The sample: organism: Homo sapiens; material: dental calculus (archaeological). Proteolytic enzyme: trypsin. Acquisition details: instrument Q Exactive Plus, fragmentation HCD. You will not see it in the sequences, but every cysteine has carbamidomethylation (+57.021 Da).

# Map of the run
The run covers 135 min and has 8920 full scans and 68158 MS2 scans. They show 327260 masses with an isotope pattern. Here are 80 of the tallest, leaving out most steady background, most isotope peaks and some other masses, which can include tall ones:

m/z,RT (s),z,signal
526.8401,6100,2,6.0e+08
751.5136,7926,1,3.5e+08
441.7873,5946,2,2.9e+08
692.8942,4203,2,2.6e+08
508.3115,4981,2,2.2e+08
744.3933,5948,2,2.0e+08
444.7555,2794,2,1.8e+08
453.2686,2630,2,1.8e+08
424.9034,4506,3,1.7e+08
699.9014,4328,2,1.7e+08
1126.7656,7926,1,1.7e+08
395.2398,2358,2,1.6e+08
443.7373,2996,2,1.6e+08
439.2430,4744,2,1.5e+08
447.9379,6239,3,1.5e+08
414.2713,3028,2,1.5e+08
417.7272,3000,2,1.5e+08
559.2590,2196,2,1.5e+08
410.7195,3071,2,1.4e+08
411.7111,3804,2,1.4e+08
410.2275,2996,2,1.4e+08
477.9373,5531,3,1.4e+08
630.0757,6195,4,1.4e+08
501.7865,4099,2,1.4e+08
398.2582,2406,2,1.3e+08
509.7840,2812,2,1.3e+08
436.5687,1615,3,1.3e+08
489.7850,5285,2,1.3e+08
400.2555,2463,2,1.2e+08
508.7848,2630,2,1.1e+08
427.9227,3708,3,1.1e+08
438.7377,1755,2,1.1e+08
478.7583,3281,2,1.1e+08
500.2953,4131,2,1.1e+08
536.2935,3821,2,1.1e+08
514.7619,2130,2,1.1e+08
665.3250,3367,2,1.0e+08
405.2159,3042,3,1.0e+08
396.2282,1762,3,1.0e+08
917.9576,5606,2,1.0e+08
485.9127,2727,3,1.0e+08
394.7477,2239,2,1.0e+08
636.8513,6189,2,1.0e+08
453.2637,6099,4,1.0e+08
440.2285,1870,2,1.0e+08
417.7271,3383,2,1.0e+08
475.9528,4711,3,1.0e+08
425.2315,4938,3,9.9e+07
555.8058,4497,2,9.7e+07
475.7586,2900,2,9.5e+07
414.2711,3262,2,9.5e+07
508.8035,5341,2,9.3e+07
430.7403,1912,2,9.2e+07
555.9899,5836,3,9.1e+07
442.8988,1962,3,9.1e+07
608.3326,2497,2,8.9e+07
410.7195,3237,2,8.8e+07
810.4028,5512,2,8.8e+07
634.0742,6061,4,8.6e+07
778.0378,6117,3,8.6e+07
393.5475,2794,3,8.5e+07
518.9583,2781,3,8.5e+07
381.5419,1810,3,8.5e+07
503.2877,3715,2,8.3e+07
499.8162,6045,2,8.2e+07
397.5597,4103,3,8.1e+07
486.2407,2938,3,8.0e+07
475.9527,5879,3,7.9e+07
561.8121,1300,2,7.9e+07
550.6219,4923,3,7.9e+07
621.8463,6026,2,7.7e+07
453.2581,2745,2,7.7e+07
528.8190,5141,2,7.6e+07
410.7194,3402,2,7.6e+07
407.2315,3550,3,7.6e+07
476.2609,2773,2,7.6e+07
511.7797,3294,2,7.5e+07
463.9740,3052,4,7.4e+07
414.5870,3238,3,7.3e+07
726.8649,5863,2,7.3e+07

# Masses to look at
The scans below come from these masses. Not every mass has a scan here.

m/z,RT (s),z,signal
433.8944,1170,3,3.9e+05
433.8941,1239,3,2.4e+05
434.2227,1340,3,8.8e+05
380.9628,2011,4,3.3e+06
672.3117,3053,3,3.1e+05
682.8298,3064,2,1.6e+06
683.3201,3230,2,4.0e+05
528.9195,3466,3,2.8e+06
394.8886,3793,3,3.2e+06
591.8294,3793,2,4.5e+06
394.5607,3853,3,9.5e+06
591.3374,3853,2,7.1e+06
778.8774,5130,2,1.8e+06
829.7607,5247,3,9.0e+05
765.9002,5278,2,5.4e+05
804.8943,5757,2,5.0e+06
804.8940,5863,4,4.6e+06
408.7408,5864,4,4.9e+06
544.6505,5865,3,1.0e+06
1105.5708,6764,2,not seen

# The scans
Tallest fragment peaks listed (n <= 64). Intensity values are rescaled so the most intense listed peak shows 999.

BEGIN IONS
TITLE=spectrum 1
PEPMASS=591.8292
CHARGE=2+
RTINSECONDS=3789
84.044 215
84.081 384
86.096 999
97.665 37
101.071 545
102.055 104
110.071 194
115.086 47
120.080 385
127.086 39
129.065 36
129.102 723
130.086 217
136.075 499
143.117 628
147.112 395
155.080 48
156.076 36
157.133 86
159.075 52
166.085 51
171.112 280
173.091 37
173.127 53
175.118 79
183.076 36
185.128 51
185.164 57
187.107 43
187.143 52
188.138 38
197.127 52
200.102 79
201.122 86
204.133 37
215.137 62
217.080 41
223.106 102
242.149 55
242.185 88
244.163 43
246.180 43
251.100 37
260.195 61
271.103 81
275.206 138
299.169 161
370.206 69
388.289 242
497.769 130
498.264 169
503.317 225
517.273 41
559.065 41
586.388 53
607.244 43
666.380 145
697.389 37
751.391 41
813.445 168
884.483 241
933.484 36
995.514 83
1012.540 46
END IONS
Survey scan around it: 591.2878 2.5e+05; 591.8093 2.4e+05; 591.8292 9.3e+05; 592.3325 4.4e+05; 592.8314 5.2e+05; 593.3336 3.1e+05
Peaks accounted for: immonium Q-NH3 = 84.044, immonium K-NH3 = 84.081, immonium L/I = 86.096, immonium Q = 101.071, immonium F = 120.080, y1-H2O = 129.102, y1-NH3 = 130.086, immonium Y = 136.075, a2 = 143.117, y1 = 147.112, b2 = 171.112, int(QA) = 200.102, int(LQ) = 242.149, int(LK) = 242.185, y2 = 275.206, b3 = 299.169, b4 = 370.206, y3 = 388.289, y8-NH3²⁺ = 498.264, y4 = 503.317, b5 = 517.273, y5 = 666.380, y6 = 813.445, y7 = 884.483, y8-NH3 = 995.514, y8 = 1012.540
Candidate sequences:
#1 GLQAFYN[Deamidated]LKK - 99%

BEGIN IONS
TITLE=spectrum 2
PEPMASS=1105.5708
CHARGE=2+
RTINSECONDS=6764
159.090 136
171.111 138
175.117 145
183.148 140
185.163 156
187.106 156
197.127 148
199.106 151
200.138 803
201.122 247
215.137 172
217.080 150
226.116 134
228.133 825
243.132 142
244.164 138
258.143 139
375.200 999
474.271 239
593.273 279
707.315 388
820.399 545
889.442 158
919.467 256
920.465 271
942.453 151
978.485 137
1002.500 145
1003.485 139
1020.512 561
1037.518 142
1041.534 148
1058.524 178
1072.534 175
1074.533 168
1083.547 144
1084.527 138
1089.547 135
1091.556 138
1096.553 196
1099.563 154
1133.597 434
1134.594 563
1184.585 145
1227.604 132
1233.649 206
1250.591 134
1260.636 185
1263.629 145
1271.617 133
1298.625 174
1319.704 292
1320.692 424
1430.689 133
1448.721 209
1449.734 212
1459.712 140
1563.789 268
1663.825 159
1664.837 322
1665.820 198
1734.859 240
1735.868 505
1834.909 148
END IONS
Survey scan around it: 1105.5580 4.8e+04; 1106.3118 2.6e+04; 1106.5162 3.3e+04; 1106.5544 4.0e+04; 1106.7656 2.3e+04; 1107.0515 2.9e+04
Peaks accounted for: int(VA) = 171.111, int(SV) = 187.106, int(IT-H2O) = 197.127, a2 = 200.138, int(TV) = 201.122, int(IT) = 215.137, int(TN[Deamidated]) = 217.080, b2 = 228.133, y2-H2O = 258.143, b3 = 375.200, b4 = 474.271, y5 = 593.273, y6 = 707.315, y7 = 820.399, y8 = 919.467, y8 13C = 920.465, y9-H2O = 1002.500, y9-NH3 = 1003.485, y9 = 1020.512, precursor-NH3²⁺ = 1096.553, y10 = 1133.597, y10 13C = 1134.594, y12 = 1319.704, y13 = 1448.721, y13 13C = 1449.734, y16 = 1735.868, y17 = 1834.909
Candidate sequences:
#1 NIFVATN[Deamidated]ESVITVINSETEK picked at isotope +1 - 65%
#2 NIFVATNESVITVINSETEK picked at isotope +2 - 25%
A deamidated peptide is hard to tell from a heavier isotope of the unmodified one.

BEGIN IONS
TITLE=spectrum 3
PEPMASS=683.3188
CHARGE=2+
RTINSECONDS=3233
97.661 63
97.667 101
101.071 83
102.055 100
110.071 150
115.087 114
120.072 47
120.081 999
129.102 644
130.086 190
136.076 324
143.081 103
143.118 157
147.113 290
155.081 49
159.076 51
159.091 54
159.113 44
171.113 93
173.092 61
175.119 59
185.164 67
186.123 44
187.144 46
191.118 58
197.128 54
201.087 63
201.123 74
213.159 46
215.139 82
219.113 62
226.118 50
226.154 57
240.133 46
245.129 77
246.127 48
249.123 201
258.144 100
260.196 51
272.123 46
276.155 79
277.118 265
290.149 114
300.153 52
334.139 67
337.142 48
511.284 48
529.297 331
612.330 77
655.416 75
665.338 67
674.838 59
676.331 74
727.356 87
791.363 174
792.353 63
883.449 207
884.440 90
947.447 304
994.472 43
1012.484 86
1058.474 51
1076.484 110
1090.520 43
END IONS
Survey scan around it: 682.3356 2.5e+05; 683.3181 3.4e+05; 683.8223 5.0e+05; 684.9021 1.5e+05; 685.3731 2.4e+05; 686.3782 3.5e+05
Peaks accounted for: immonium E = 102.055, a2 = 115.087, immonium F = 120.081, y1-H2O = 129.102, y1-NH3 = 130.086, b2 = 143.081, y1 = 147.113, y2-H2O = 258.144, int(GVD) = 272.123, y2 = 276.155, b3 = 290.149, int(FEG) = 334.139, y5 = 529.297, y6-CH4SO = 612.330, y6 = 676.331, y7-CH4SO = 727.356, y7 = 791.363, y9-CH4SO = 883.449, y9 = 947.447, y10-H2O = 1058.474, y10 = 1076.484
Candidate sequences:
#1 AAFEGVDM[Oxidation]PGVQ[Deamidated]K - 98%

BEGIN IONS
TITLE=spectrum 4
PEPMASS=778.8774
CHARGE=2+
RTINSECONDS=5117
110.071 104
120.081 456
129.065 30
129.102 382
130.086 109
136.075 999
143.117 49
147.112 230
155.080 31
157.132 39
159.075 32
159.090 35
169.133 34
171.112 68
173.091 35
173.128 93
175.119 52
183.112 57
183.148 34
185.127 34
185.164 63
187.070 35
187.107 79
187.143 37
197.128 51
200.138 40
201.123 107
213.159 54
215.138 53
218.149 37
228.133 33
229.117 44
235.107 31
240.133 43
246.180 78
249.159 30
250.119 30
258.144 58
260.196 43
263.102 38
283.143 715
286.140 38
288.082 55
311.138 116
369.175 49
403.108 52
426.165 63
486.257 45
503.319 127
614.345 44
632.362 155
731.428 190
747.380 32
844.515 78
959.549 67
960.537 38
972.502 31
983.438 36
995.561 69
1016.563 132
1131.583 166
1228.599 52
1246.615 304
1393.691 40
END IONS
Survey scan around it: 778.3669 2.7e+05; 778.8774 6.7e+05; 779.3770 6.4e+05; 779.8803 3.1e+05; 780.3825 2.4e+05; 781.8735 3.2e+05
Peaks accounted for: immonium F = 120.081, y1-H2O = 129.102, y1-NH3 = 130.086, immonium Y = 136.075, y1 = 147.112, int(GT) = 159.075, int(TV-CO) = 173.128, int(TV-H2O) = 183.112, int(IV-CO) = 185.164, int(EG) = 187.070, int(TV) = 201.123, int(IV) = 213.159, int(DI) = 229.117, int(FD-CO) = 235.107, int(GTV-H2O) = 240.133, y2 = 246.180, int(GTV) = 258.144, int(FD) = 263.102, a2 = 283.143, int(GDI) = 286.140, int(DDG) = 288.082, b2 = 311.138, int(DDGD) = 403.108, b3 = 426.165, y5 = 503.319, y6-H2O = 614.345, y6 = 632.362, y7 = 731.428, y8 = 844.515, y9 = 959.549, y10 = 1016.563, y11 = 1131.583, y12-H2O = 1228.599, y12 = 1246.615, y13 = 1393.691
Candidate sequences:
#1 YFDDGDIVEGTVVK - 99%

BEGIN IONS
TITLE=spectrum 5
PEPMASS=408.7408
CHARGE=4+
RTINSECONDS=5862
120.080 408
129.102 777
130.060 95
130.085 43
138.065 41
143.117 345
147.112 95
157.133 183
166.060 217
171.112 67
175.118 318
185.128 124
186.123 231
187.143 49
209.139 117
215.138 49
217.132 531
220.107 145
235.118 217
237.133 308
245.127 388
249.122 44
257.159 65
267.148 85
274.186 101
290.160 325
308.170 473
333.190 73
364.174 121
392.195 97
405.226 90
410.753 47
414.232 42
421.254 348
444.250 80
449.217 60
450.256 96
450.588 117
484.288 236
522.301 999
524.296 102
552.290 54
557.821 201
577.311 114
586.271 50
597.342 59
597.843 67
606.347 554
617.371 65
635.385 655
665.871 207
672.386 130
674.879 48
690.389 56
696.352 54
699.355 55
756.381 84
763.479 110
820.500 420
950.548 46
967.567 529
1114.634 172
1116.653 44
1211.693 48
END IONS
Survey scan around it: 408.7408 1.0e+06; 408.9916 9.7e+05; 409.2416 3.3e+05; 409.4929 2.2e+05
Peaks accounted for: immonium F = 120.080, int(AV-CO) = 143.117, a2 = 157.133, int(AV) = 171.112, y1 = 175.118, b2 = 185.128, int(GK) = 186.123, int(LT-CO) = 187.143, int(VH-CO) = 209.139, int(LT) = 215.138, int(PF-CO) = 217.132, int(HP) = 235.118, int(VH) = 237.133, int(PF) = 245.127, int(TF) = 249.122, y2-NH3 = 257.159, y2 = 274.186, int(AVH) = 308.170, b6²⁺ = 333.190, int(PFF) = 392.195, y7²⁺ = 410.753, b4 = 421.254, int(PFFG) = 449.217, y11³⁺ = 450.256, y11³⁺ 13C = 450.588, y8²⁺ = 484.288, y4 = 522.301, y9²⁺ = 557.821, int(PFFGK) = 577.311, b11-H2O²⁺ = 597.342, b11-H2O²⁺ 13C = 597.843, b11²⁺ = 606.347, y5-H2O = 617.371, y5 = 635.385, y11-H2O²⁺ = 665.871, y11²⁺ = 674.879, int(PFFGKL) = 690.389, y6 = 763.479, y7 = 820.500, y8-NH3 = 950.548, y8 = 967.567, y9 = 1114.634, b11 = 1211.693
Candidate sequences:
#1 IAVHPFFGKLTFVR - 99%

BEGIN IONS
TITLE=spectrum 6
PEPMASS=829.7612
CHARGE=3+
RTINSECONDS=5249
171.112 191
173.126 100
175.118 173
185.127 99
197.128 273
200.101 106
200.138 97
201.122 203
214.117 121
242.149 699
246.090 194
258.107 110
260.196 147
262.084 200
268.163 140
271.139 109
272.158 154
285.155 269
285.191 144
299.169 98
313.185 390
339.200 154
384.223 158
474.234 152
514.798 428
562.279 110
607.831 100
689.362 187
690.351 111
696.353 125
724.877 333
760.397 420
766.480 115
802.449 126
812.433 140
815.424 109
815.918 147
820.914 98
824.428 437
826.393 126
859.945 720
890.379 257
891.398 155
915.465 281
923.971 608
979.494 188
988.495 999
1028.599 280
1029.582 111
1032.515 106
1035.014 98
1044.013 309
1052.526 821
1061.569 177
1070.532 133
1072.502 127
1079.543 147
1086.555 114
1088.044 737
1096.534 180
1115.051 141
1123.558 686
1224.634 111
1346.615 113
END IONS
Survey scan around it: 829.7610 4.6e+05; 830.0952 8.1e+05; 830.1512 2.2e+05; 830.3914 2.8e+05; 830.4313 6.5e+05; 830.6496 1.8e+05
Peaks accounted for: int(AV) = 171.112, int(LS-CO) = 173.126, y1 = 175.118, int(AQ) = 200.101, int(LS) = 201.122, b3 = 242.149, int(QE) = 258.107, int(AAQ) = 271.139, a4 = 285.191, int(AQV) = 299.169, b4 = 313.185, b5 = 384.223, y10²⁺ = 514.798, y12²⁺ = 607.831, y13²⁺ = 689.362, y14²⁺ = 724.877, y15²⁺ = 760.397, y16-H2O²⁺ = 815.424, y16-NH3²⁺ = 815.918, y16²⁺ = 824.428, y17²⁺ = 859.945, y18-NH3²⁺ = 915.465, y18²⁺ = 923.971, y19-H2O²⁺ = 979.494, y19²⁺ = 988.495, y10 = 1028.599, y20-NH3²⁺ = 1044.013, y20²⁺ = 1052.526, y21²⁺ = 1088.044, y22-NH3²⁺ = 1115.051, y22²⁺ = 1123.558
Candidate sequences:
#1 AAVAAQEQAQAAYADAQVLSGRAAR - 99%

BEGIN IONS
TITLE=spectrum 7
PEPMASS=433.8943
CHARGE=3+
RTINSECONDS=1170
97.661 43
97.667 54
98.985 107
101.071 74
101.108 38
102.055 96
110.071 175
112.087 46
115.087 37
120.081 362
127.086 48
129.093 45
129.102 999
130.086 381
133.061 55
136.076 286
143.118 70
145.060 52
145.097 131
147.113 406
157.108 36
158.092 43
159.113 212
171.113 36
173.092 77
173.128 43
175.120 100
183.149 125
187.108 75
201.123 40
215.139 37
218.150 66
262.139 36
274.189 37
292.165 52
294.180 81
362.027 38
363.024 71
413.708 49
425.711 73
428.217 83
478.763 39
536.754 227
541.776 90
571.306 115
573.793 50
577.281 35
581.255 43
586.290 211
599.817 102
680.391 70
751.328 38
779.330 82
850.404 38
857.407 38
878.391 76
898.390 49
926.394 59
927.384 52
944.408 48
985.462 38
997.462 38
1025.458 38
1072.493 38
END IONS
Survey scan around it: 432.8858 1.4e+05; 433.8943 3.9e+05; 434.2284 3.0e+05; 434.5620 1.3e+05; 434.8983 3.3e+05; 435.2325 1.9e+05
Peaks accounted for: immonium Q = 101.071, a1 = 101.108, immonium E = 102.055, immonium R-NH3 = 112.087, immonium F = 120.081, y1-H2O = 129.102, y1-NH3 = 130.086, immonium Y = 136.076, y1 = 147.113, y2 = 294.180, b7-NH3²⁺ = 413.708, precursor-NH3³⁺ = 428.217, y8²⁺ = 536.754, b9²⁺ = 577.281, y4 = 586.290, y6 = 857.407, y7 = 985.462, y8 = 1072.493
Candidate sequences:
#1 KVSQN[Deamidated]REYFK - 55%
#2 KVSQ[Deamidated]NREYFK - 10%
#3 anything else - 35%
Positional isomers that this scan does not fully resolve.

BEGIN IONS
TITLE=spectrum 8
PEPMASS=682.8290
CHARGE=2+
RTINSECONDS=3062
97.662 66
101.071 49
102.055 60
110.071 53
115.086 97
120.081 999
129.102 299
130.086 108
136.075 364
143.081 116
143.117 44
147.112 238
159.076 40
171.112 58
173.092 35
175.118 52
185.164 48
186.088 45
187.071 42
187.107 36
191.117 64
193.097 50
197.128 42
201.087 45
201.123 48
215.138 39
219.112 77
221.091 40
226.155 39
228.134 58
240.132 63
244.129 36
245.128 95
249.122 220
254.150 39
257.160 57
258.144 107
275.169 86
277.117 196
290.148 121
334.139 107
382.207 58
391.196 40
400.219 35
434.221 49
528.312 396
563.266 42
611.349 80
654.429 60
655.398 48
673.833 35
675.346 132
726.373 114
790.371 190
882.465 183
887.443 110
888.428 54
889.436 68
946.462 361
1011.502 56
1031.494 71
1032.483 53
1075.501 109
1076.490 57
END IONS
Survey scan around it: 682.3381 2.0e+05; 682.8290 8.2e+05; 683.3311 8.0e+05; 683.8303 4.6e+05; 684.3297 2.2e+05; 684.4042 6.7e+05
Against scan 3, the neutral mass is about 0.98 Da lighter. The peaks in common include that scan's b2, b3 and y1. Moved by the same mass: scan 3's y2 to 275.169, y5 to 528.312, y6 to 675.346, y7 to 790.371, y9 to 946.462.
Peaks accounted for: immonium Q = 101.071, immonium E = 102.055, a2 = 115.086, immonium F = 120.081, y1-H2O = 129.102, y1-NH3 = 130.086, b2 = 143.081, y1 = 147.112, int(EG-CO) = 159.076, int(EG) = 187.071, int(AF-CO) = 191.117, int(AF) = 219.112, int(VQ) = 228.134, int(FE-CO) = 249.122, int(PGV) = 254.150, y2-H2O = 257.160, y2-NH3 = 258.144, y2 = 275.169, int(FE) = 277.117, b3 = 290.148, int(FEG) = 334.139, int(PGVQ) = 382.207, y5 = 528.312, y6-CH4SO = 611.349, y6 = 675.346, y7-CH4SO = 726.373, y7 = 790.371, y9-CH4SO = 882.465, y8 = 889.436, y9 = 946.462, y10-CH4SO = 1011.502, y10 = 1075.501
Candidate sequences:
#1 AAFEGVDM[Oxidation]PGVQK - 99%

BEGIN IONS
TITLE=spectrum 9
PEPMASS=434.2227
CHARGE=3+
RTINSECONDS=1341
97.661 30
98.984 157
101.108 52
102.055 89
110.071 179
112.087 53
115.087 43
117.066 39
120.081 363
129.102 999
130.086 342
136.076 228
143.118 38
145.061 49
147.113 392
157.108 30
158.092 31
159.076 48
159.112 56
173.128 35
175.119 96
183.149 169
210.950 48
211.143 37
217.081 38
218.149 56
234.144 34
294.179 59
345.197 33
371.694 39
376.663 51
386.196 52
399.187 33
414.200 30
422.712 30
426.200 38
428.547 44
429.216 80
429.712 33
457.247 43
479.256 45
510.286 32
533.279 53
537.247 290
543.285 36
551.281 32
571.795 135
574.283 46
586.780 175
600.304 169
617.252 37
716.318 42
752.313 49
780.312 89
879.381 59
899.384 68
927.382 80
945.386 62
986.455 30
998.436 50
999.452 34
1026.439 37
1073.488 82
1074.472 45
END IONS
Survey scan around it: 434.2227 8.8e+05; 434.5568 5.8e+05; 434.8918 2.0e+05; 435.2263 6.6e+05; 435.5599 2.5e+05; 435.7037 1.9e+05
Peaks accounted for: a1 = 101.108, immonium E = 102.055, immonium R-NH3 = 112.087, immonium F = 120.081, y1-H2O = 129.102, y1-NH3 = 130.086, immonium Y = 136.076, y1 = 147.113, b2-NH3 = 211.143, y2 = 294.179, y5²⁺ = 371.694, b7-NH3²⁺ = 414.200, b7²⁺ = 422.712, precursor-NH3³⁺ = 428.547, y6²⁺ = 429.216, y3 = 457.247, y8²⁺ = 537.247, y9²⁺ = 586.780, y7 = 986.455, y8 = 1073.488
Candidate sequences:
#1 KVSQ[Deamidated]N[Deamidated]REYFK - 99%

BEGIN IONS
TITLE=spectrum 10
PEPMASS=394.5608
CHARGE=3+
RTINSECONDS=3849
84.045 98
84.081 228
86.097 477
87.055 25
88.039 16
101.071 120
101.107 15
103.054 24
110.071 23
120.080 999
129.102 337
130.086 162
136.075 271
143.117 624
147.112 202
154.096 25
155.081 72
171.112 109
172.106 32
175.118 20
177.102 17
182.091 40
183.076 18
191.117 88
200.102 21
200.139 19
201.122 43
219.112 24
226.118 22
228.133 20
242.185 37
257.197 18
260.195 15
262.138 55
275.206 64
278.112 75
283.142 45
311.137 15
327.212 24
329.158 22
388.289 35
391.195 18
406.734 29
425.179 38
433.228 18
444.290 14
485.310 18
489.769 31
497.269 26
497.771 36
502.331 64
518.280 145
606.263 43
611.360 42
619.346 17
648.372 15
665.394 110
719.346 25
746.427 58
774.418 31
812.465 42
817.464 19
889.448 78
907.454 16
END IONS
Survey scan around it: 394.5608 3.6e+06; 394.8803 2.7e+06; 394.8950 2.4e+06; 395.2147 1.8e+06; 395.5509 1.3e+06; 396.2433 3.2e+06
Compared with scan 1, the neutral mass is about 0.98 Da lighter. Shared peaks include that scan's b2, y1, y2 and y3. Moved by the same mass: that scan's y4 to 502.331, y5 to 665.394, y6 to 812.465.
Peaks accounted for: immonium Q-NH3 = 84.045, immonium K-NH3 = 84.081, immonium L/I = 86.097, immonium N = 87.055, immonium Q = 101.071, immonium K = 101.107, immonium F = 120.080, y1-H2O = 129.102, y1-NH3 = 130.086, immonium Y = 136.075, a2 = 143.117, y1 = 147.112, b2 = 171.112, int(QA-CO) = 172.106, int(AF-CO) = 191.117, int(QA) = 200.102, int(NL-CO) = 200.139, int(AF) = 219.112, int(NL) = 228.133, int(LK) = 242.185, y2-H2O = 257.197, y2 = 275.206, int(YN) = 278.112, int(FY-CO) = 283.142, int(FY) = 311.137, y3 = 388.289, int(YNL) = 391.195, y6²⁺ = 406.734, int(FYN) = 425.179, y4-NH3 = 485.310, y8-NH3²⁺ = 497.771, y4 = 502.331, b9²⁺ = 518.280, y5-NH3 = 648.372, y5 = 665.394, y6 = 812.465, b8-H2O = 889.448, b8 = 907.454
Candidate sequences:
#1 GLQAFYNLKK - 99%

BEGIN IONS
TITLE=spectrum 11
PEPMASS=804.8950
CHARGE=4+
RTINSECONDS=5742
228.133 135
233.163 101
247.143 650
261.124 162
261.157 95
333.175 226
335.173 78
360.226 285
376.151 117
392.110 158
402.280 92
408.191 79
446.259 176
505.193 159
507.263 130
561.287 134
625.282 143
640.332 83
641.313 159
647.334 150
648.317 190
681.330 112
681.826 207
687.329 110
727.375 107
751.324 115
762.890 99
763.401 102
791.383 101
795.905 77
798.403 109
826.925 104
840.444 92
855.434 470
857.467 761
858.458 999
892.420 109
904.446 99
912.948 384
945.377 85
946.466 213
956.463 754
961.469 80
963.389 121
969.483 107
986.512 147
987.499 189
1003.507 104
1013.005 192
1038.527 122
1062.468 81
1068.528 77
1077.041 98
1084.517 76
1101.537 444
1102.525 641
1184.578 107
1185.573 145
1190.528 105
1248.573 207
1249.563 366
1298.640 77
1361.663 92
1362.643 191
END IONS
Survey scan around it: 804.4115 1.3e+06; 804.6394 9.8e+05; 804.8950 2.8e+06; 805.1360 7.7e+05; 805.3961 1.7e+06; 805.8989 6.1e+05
Peaks accounted for: y3 = 402.280, y12²⁺ = 727.375, y13²⁺ = 762.890, y15²⁺ = 826.925, y16²⁺ = 855.434, y17²⁺ = 912.948, y18²⁺ = 956.463, y19²⁺ = 1013.005, b11 = 1062.468, y20-NH3²⁺ = 1068.528, y20²⁺ = 1077.041, b12 = 1190.528
Candidate sequences:
#1 GFADAESDGIVQISN[Deamidated]GGAAYWSGSSRLDRVK picked at isotope +2 - 90%

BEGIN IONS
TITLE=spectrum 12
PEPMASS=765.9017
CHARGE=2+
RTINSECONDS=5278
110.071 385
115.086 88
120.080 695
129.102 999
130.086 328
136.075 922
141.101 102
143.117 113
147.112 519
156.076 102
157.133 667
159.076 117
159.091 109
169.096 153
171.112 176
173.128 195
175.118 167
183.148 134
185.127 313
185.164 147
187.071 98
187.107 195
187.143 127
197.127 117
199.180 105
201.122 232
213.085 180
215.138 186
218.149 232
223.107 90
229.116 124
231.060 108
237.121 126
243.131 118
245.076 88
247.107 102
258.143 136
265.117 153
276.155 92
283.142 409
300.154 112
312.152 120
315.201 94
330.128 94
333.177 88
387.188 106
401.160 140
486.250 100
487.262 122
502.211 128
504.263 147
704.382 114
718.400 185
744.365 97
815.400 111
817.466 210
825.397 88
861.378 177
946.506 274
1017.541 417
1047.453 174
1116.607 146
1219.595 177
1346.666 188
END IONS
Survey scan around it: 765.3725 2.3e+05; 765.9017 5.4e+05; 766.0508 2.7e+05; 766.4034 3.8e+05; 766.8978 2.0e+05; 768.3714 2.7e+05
Peaks accounted for: y1-H2O = 129.102, y1-NH3 = 130.086, y1 = 147.112, a2 = 157.133, b2 = 185.127, y2-H2O = 258.143, y2 = 276.155, b3 = 300.154, int(DDV) = 330.128, y3-H2O = 387.188, y4-H2O = 486.250, y4 = 504.263, y6 = 718.400, y7 = 817.466, y8 = 946.506, y9 = 1017.541, y10 = 1116.607, y12 = 1346.666
Candidate sequences:
#1 ALDDVAEVTLVEQ[Deamidated]K - 99%

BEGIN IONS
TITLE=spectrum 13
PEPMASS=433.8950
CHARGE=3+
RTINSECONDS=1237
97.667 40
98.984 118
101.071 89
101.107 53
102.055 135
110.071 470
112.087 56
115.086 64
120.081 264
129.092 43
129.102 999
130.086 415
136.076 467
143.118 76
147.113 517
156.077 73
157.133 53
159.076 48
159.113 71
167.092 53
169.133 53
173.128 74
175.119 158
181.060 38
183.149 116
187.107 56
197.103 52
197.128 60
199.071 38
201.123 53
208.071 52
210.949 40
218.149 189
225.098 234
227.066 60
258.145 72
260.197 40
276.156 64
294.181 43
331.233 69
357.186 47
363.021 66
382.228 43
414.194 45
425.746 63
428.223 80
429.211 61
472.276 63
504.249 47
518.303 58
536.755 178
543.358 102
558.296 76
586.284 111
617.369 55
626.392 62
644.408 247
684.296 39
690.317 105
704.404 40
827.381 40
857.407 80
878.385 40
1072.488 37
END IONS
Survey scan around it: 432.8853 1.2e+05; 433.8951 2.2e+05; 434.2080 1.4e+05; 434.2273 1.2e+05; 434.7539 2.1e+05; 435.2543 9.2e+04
Compared with scan 9, this peptide measures about 0.98 Da lighter. Recurring here: scan 9's y1, y2 and y6²⁺. Shifted by that mass, divided by the ion's charge: that scan's y8 to 1072.488, y8²⁺ to 536.755.
Peaks accounted for: immonium Q = 101.071, a1 = 101.107, immonium E = 102.055, immonium R-NH3 = 112.087, immonium F = 120.081, y1-H2O = 129.102, y1-NH3 = 130.086, immonium Y = 136.076, y1 = 147.113, y2 = 294.181, precursor-NH3³⁺ = 428.223, y6²⁺ = 429.211, y8²⁺ = 536.755, b5 = 558.296, y4 = 586.284, y6 = 857.407, y8 = 1072.488
Candidate sequences:
#1 KVSQN[Deamidated]REYFK - 95%

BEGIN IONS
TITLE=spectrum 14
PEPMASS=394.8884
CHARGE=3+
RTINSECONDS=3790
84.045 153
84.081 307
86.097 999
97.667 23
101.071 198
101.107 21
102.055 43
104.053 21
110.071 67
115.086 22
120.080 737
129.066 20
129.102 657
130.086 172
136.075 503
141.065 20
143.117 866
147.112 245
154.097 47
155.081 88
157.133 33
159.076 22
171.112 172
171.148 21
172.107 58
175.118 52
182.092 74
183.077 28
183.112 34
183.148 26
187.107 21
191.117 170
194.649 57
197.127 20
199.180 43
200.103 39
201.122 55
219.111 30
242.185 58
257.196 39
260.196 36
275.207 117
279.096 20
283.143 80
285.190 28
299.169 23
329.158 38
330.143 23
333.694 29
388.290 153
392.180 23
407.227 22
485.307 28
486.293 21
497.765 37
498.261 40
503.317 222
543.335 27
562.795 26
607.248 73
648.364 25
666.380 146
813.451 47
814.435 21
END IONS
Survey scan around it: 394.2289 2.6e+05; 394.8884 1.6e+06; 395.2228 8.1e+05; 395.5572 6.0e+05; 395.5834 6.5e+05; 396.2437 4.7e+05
Same neutral mass as scan 1, at another charge and at about the same time. Shared peaks include that scan's b2, b3, y1, y2, y3, y4, y5 and y6.
Peaks accounted for: immonium Q-NH3 = 84.045, immonium K-NH3 = 84.081, immonium L/I = 86.097, immonium Q = 101.071, immonium K = 101.107, immonium F = 120.080, y1-H2O = 129.102, y1-NH3 = 130.086, immonium Y = 136.075, a2 = 143.117, y1 = 147.112, b2 = 171.112, int(QA-CO) = 172.107, int(AF-CO) = 191.117, y3²⁺ = 194.649, int(QA) = 200.103, int(AF) = 219.111, int(LK) = 242.185, y2-H2O = 257.196, y2 = 275.207, int(YN[Deamidated]) = 279.096, b3 = 299.169, y5²⁺ = 333.694, y3 = 388.290, int(YN[Deamidated]L) = 392.180, y6²⁺ = 407.227, y4-H2O = 485.307, y4-NH3 = 486.293, y8-NH3²⁺ = 498.261, y4 = 503.317, y5 = 666.380, y6 = 813.451
Candidate sequences:
#1 GLQAFYN[Deamidated]LKK - 99%

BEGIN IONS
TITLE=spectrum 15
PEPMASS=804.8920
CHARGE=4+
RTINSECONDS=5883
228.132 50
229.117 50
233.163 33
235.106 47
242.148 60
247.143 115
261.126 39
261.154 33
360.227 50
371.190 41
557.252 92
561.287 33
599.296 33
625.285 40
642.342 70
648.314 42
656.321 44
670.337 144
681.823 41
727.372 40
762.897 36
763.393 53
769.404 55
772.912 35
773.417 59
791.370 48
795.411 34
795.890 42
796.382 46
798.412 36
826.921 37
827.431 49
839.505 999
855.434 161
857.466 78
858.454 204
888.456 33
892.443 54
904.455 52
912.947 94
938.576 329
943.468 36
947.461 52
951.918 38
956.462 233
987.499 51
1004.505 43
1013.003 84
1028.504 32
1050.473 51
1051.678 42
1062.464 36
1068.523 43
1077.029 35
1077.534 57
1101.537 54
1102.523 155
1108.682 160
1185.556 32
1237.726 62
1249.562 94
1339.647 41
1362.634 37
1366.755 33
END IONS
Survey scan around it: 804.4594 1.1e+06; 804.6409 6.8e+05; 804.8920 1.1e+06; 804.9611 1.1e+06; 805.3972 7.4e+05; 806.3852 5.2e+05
Peaks accounted for: y12²⁺ = 727.372, y13²⁺ = 762.897, y13²⁺ 13C = 763.393, y14²⁺ = 798.412, y15²⁺ = 826.921, y16²⁺ = 855.434, y17²⁺ = 912.947, y18-H2O²⁺ = 947.461, y18²⁺ = 956.462, y19²⁺ = 1013.003, b11 = 1062.464, y20-NH3²⁺ = 1068.523, y20²⁺ = 1077.029, y20²⁺ 13C = 1077.534
Candidate sequences:
#1 GFADAESDGIVQISN[Deamidated]GGAAYWSGSSRLDRVK picked at isotope +2 - 90%

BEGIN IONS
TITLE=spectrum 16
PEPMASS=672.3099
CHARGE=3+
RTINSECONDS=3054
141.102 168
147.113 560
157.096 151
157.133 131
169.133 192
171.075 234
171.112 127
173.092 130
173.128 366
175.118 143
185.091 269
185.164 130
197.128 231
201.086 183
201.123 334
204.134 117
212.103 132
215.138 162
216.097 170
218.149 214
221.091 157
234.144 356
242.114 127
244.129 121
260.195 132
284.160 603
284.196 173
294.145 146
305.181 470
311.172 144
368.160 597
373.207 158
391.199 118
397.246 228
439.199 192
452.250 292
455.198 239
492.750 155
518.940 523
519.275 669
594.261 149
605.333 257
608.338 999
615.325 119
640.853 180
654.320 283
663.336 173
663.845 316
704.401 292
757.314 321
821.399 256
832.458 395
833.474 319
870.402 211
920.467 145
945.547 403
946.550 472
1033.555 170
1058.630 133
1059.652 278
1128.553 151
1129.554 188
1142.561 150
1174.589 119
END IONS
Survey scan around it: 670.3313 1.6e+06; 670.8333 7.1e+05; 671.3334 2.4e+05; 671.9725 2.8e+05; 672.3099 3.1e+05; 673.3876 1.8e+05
Peaks accounted for: y1 = 147.113, b2-H2O = 171.075, y2-NH3 = 201.123, y2 = 218.149, b3-H2O = 242.114, y5 = 594.261, y6 = 757.314, y7 = 870.402
Candidate sequences:
#1 STAPTEAEQTQIYTDCAK picked at isotope +1 - 80%
#2 anything else - 20%

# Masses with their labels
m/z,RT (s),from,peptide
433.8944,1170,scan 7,KVSQN[Deamidated]REYFK (uncertain)
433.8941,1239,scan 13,KVSQN[Deamidated]REYFK
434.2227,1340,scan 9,KVSQ[Deamidated]N[Deamidated]REYFK
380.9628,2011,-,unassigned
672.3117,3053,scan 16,STAPTEAEQTQIYTDCAK picked at isotope +1 (uncertain)
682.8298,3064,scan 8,AAFEGVDM[Oxidation]PGVQK
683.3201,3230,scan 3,AAFEGVDM[Oxidation]PGVQ[Deamidated]K
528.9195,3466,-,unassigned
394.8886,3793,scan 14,GLQAFYN[Deamidated]LKK
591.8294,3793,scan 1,GLQAFYN[Deamidated]LKK
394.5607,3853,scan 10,GLQAFYNLKK
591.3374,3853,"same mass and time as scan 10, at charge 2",GLQAFYNLKK
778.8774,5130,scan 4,YFDDGDIVEGTVVK
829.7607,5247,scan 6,AAVAAQEQAQAAYADAQVLSGRAAR
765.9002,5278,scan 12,ALDDVAEVTLVEQ[Deamidated]K
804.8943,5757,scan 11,GFADAESDGIVQISN[Deamidated]GGAAYWSGSSRLDRVK picked at isotope +2
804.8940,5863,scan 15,GFADAESDGIVQISN[Deamidated]GGAAYWSGSSRLDRVK picked at isotope +2
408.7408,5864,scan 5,IAVHPFFGKLTFVR
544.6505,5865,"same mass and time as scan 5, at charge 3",IAVHPFFGKLTFVR
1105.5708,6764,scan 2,NIFVATN[Deamidated]ESVITVINSETEK picked at isotope +1 (uncertain)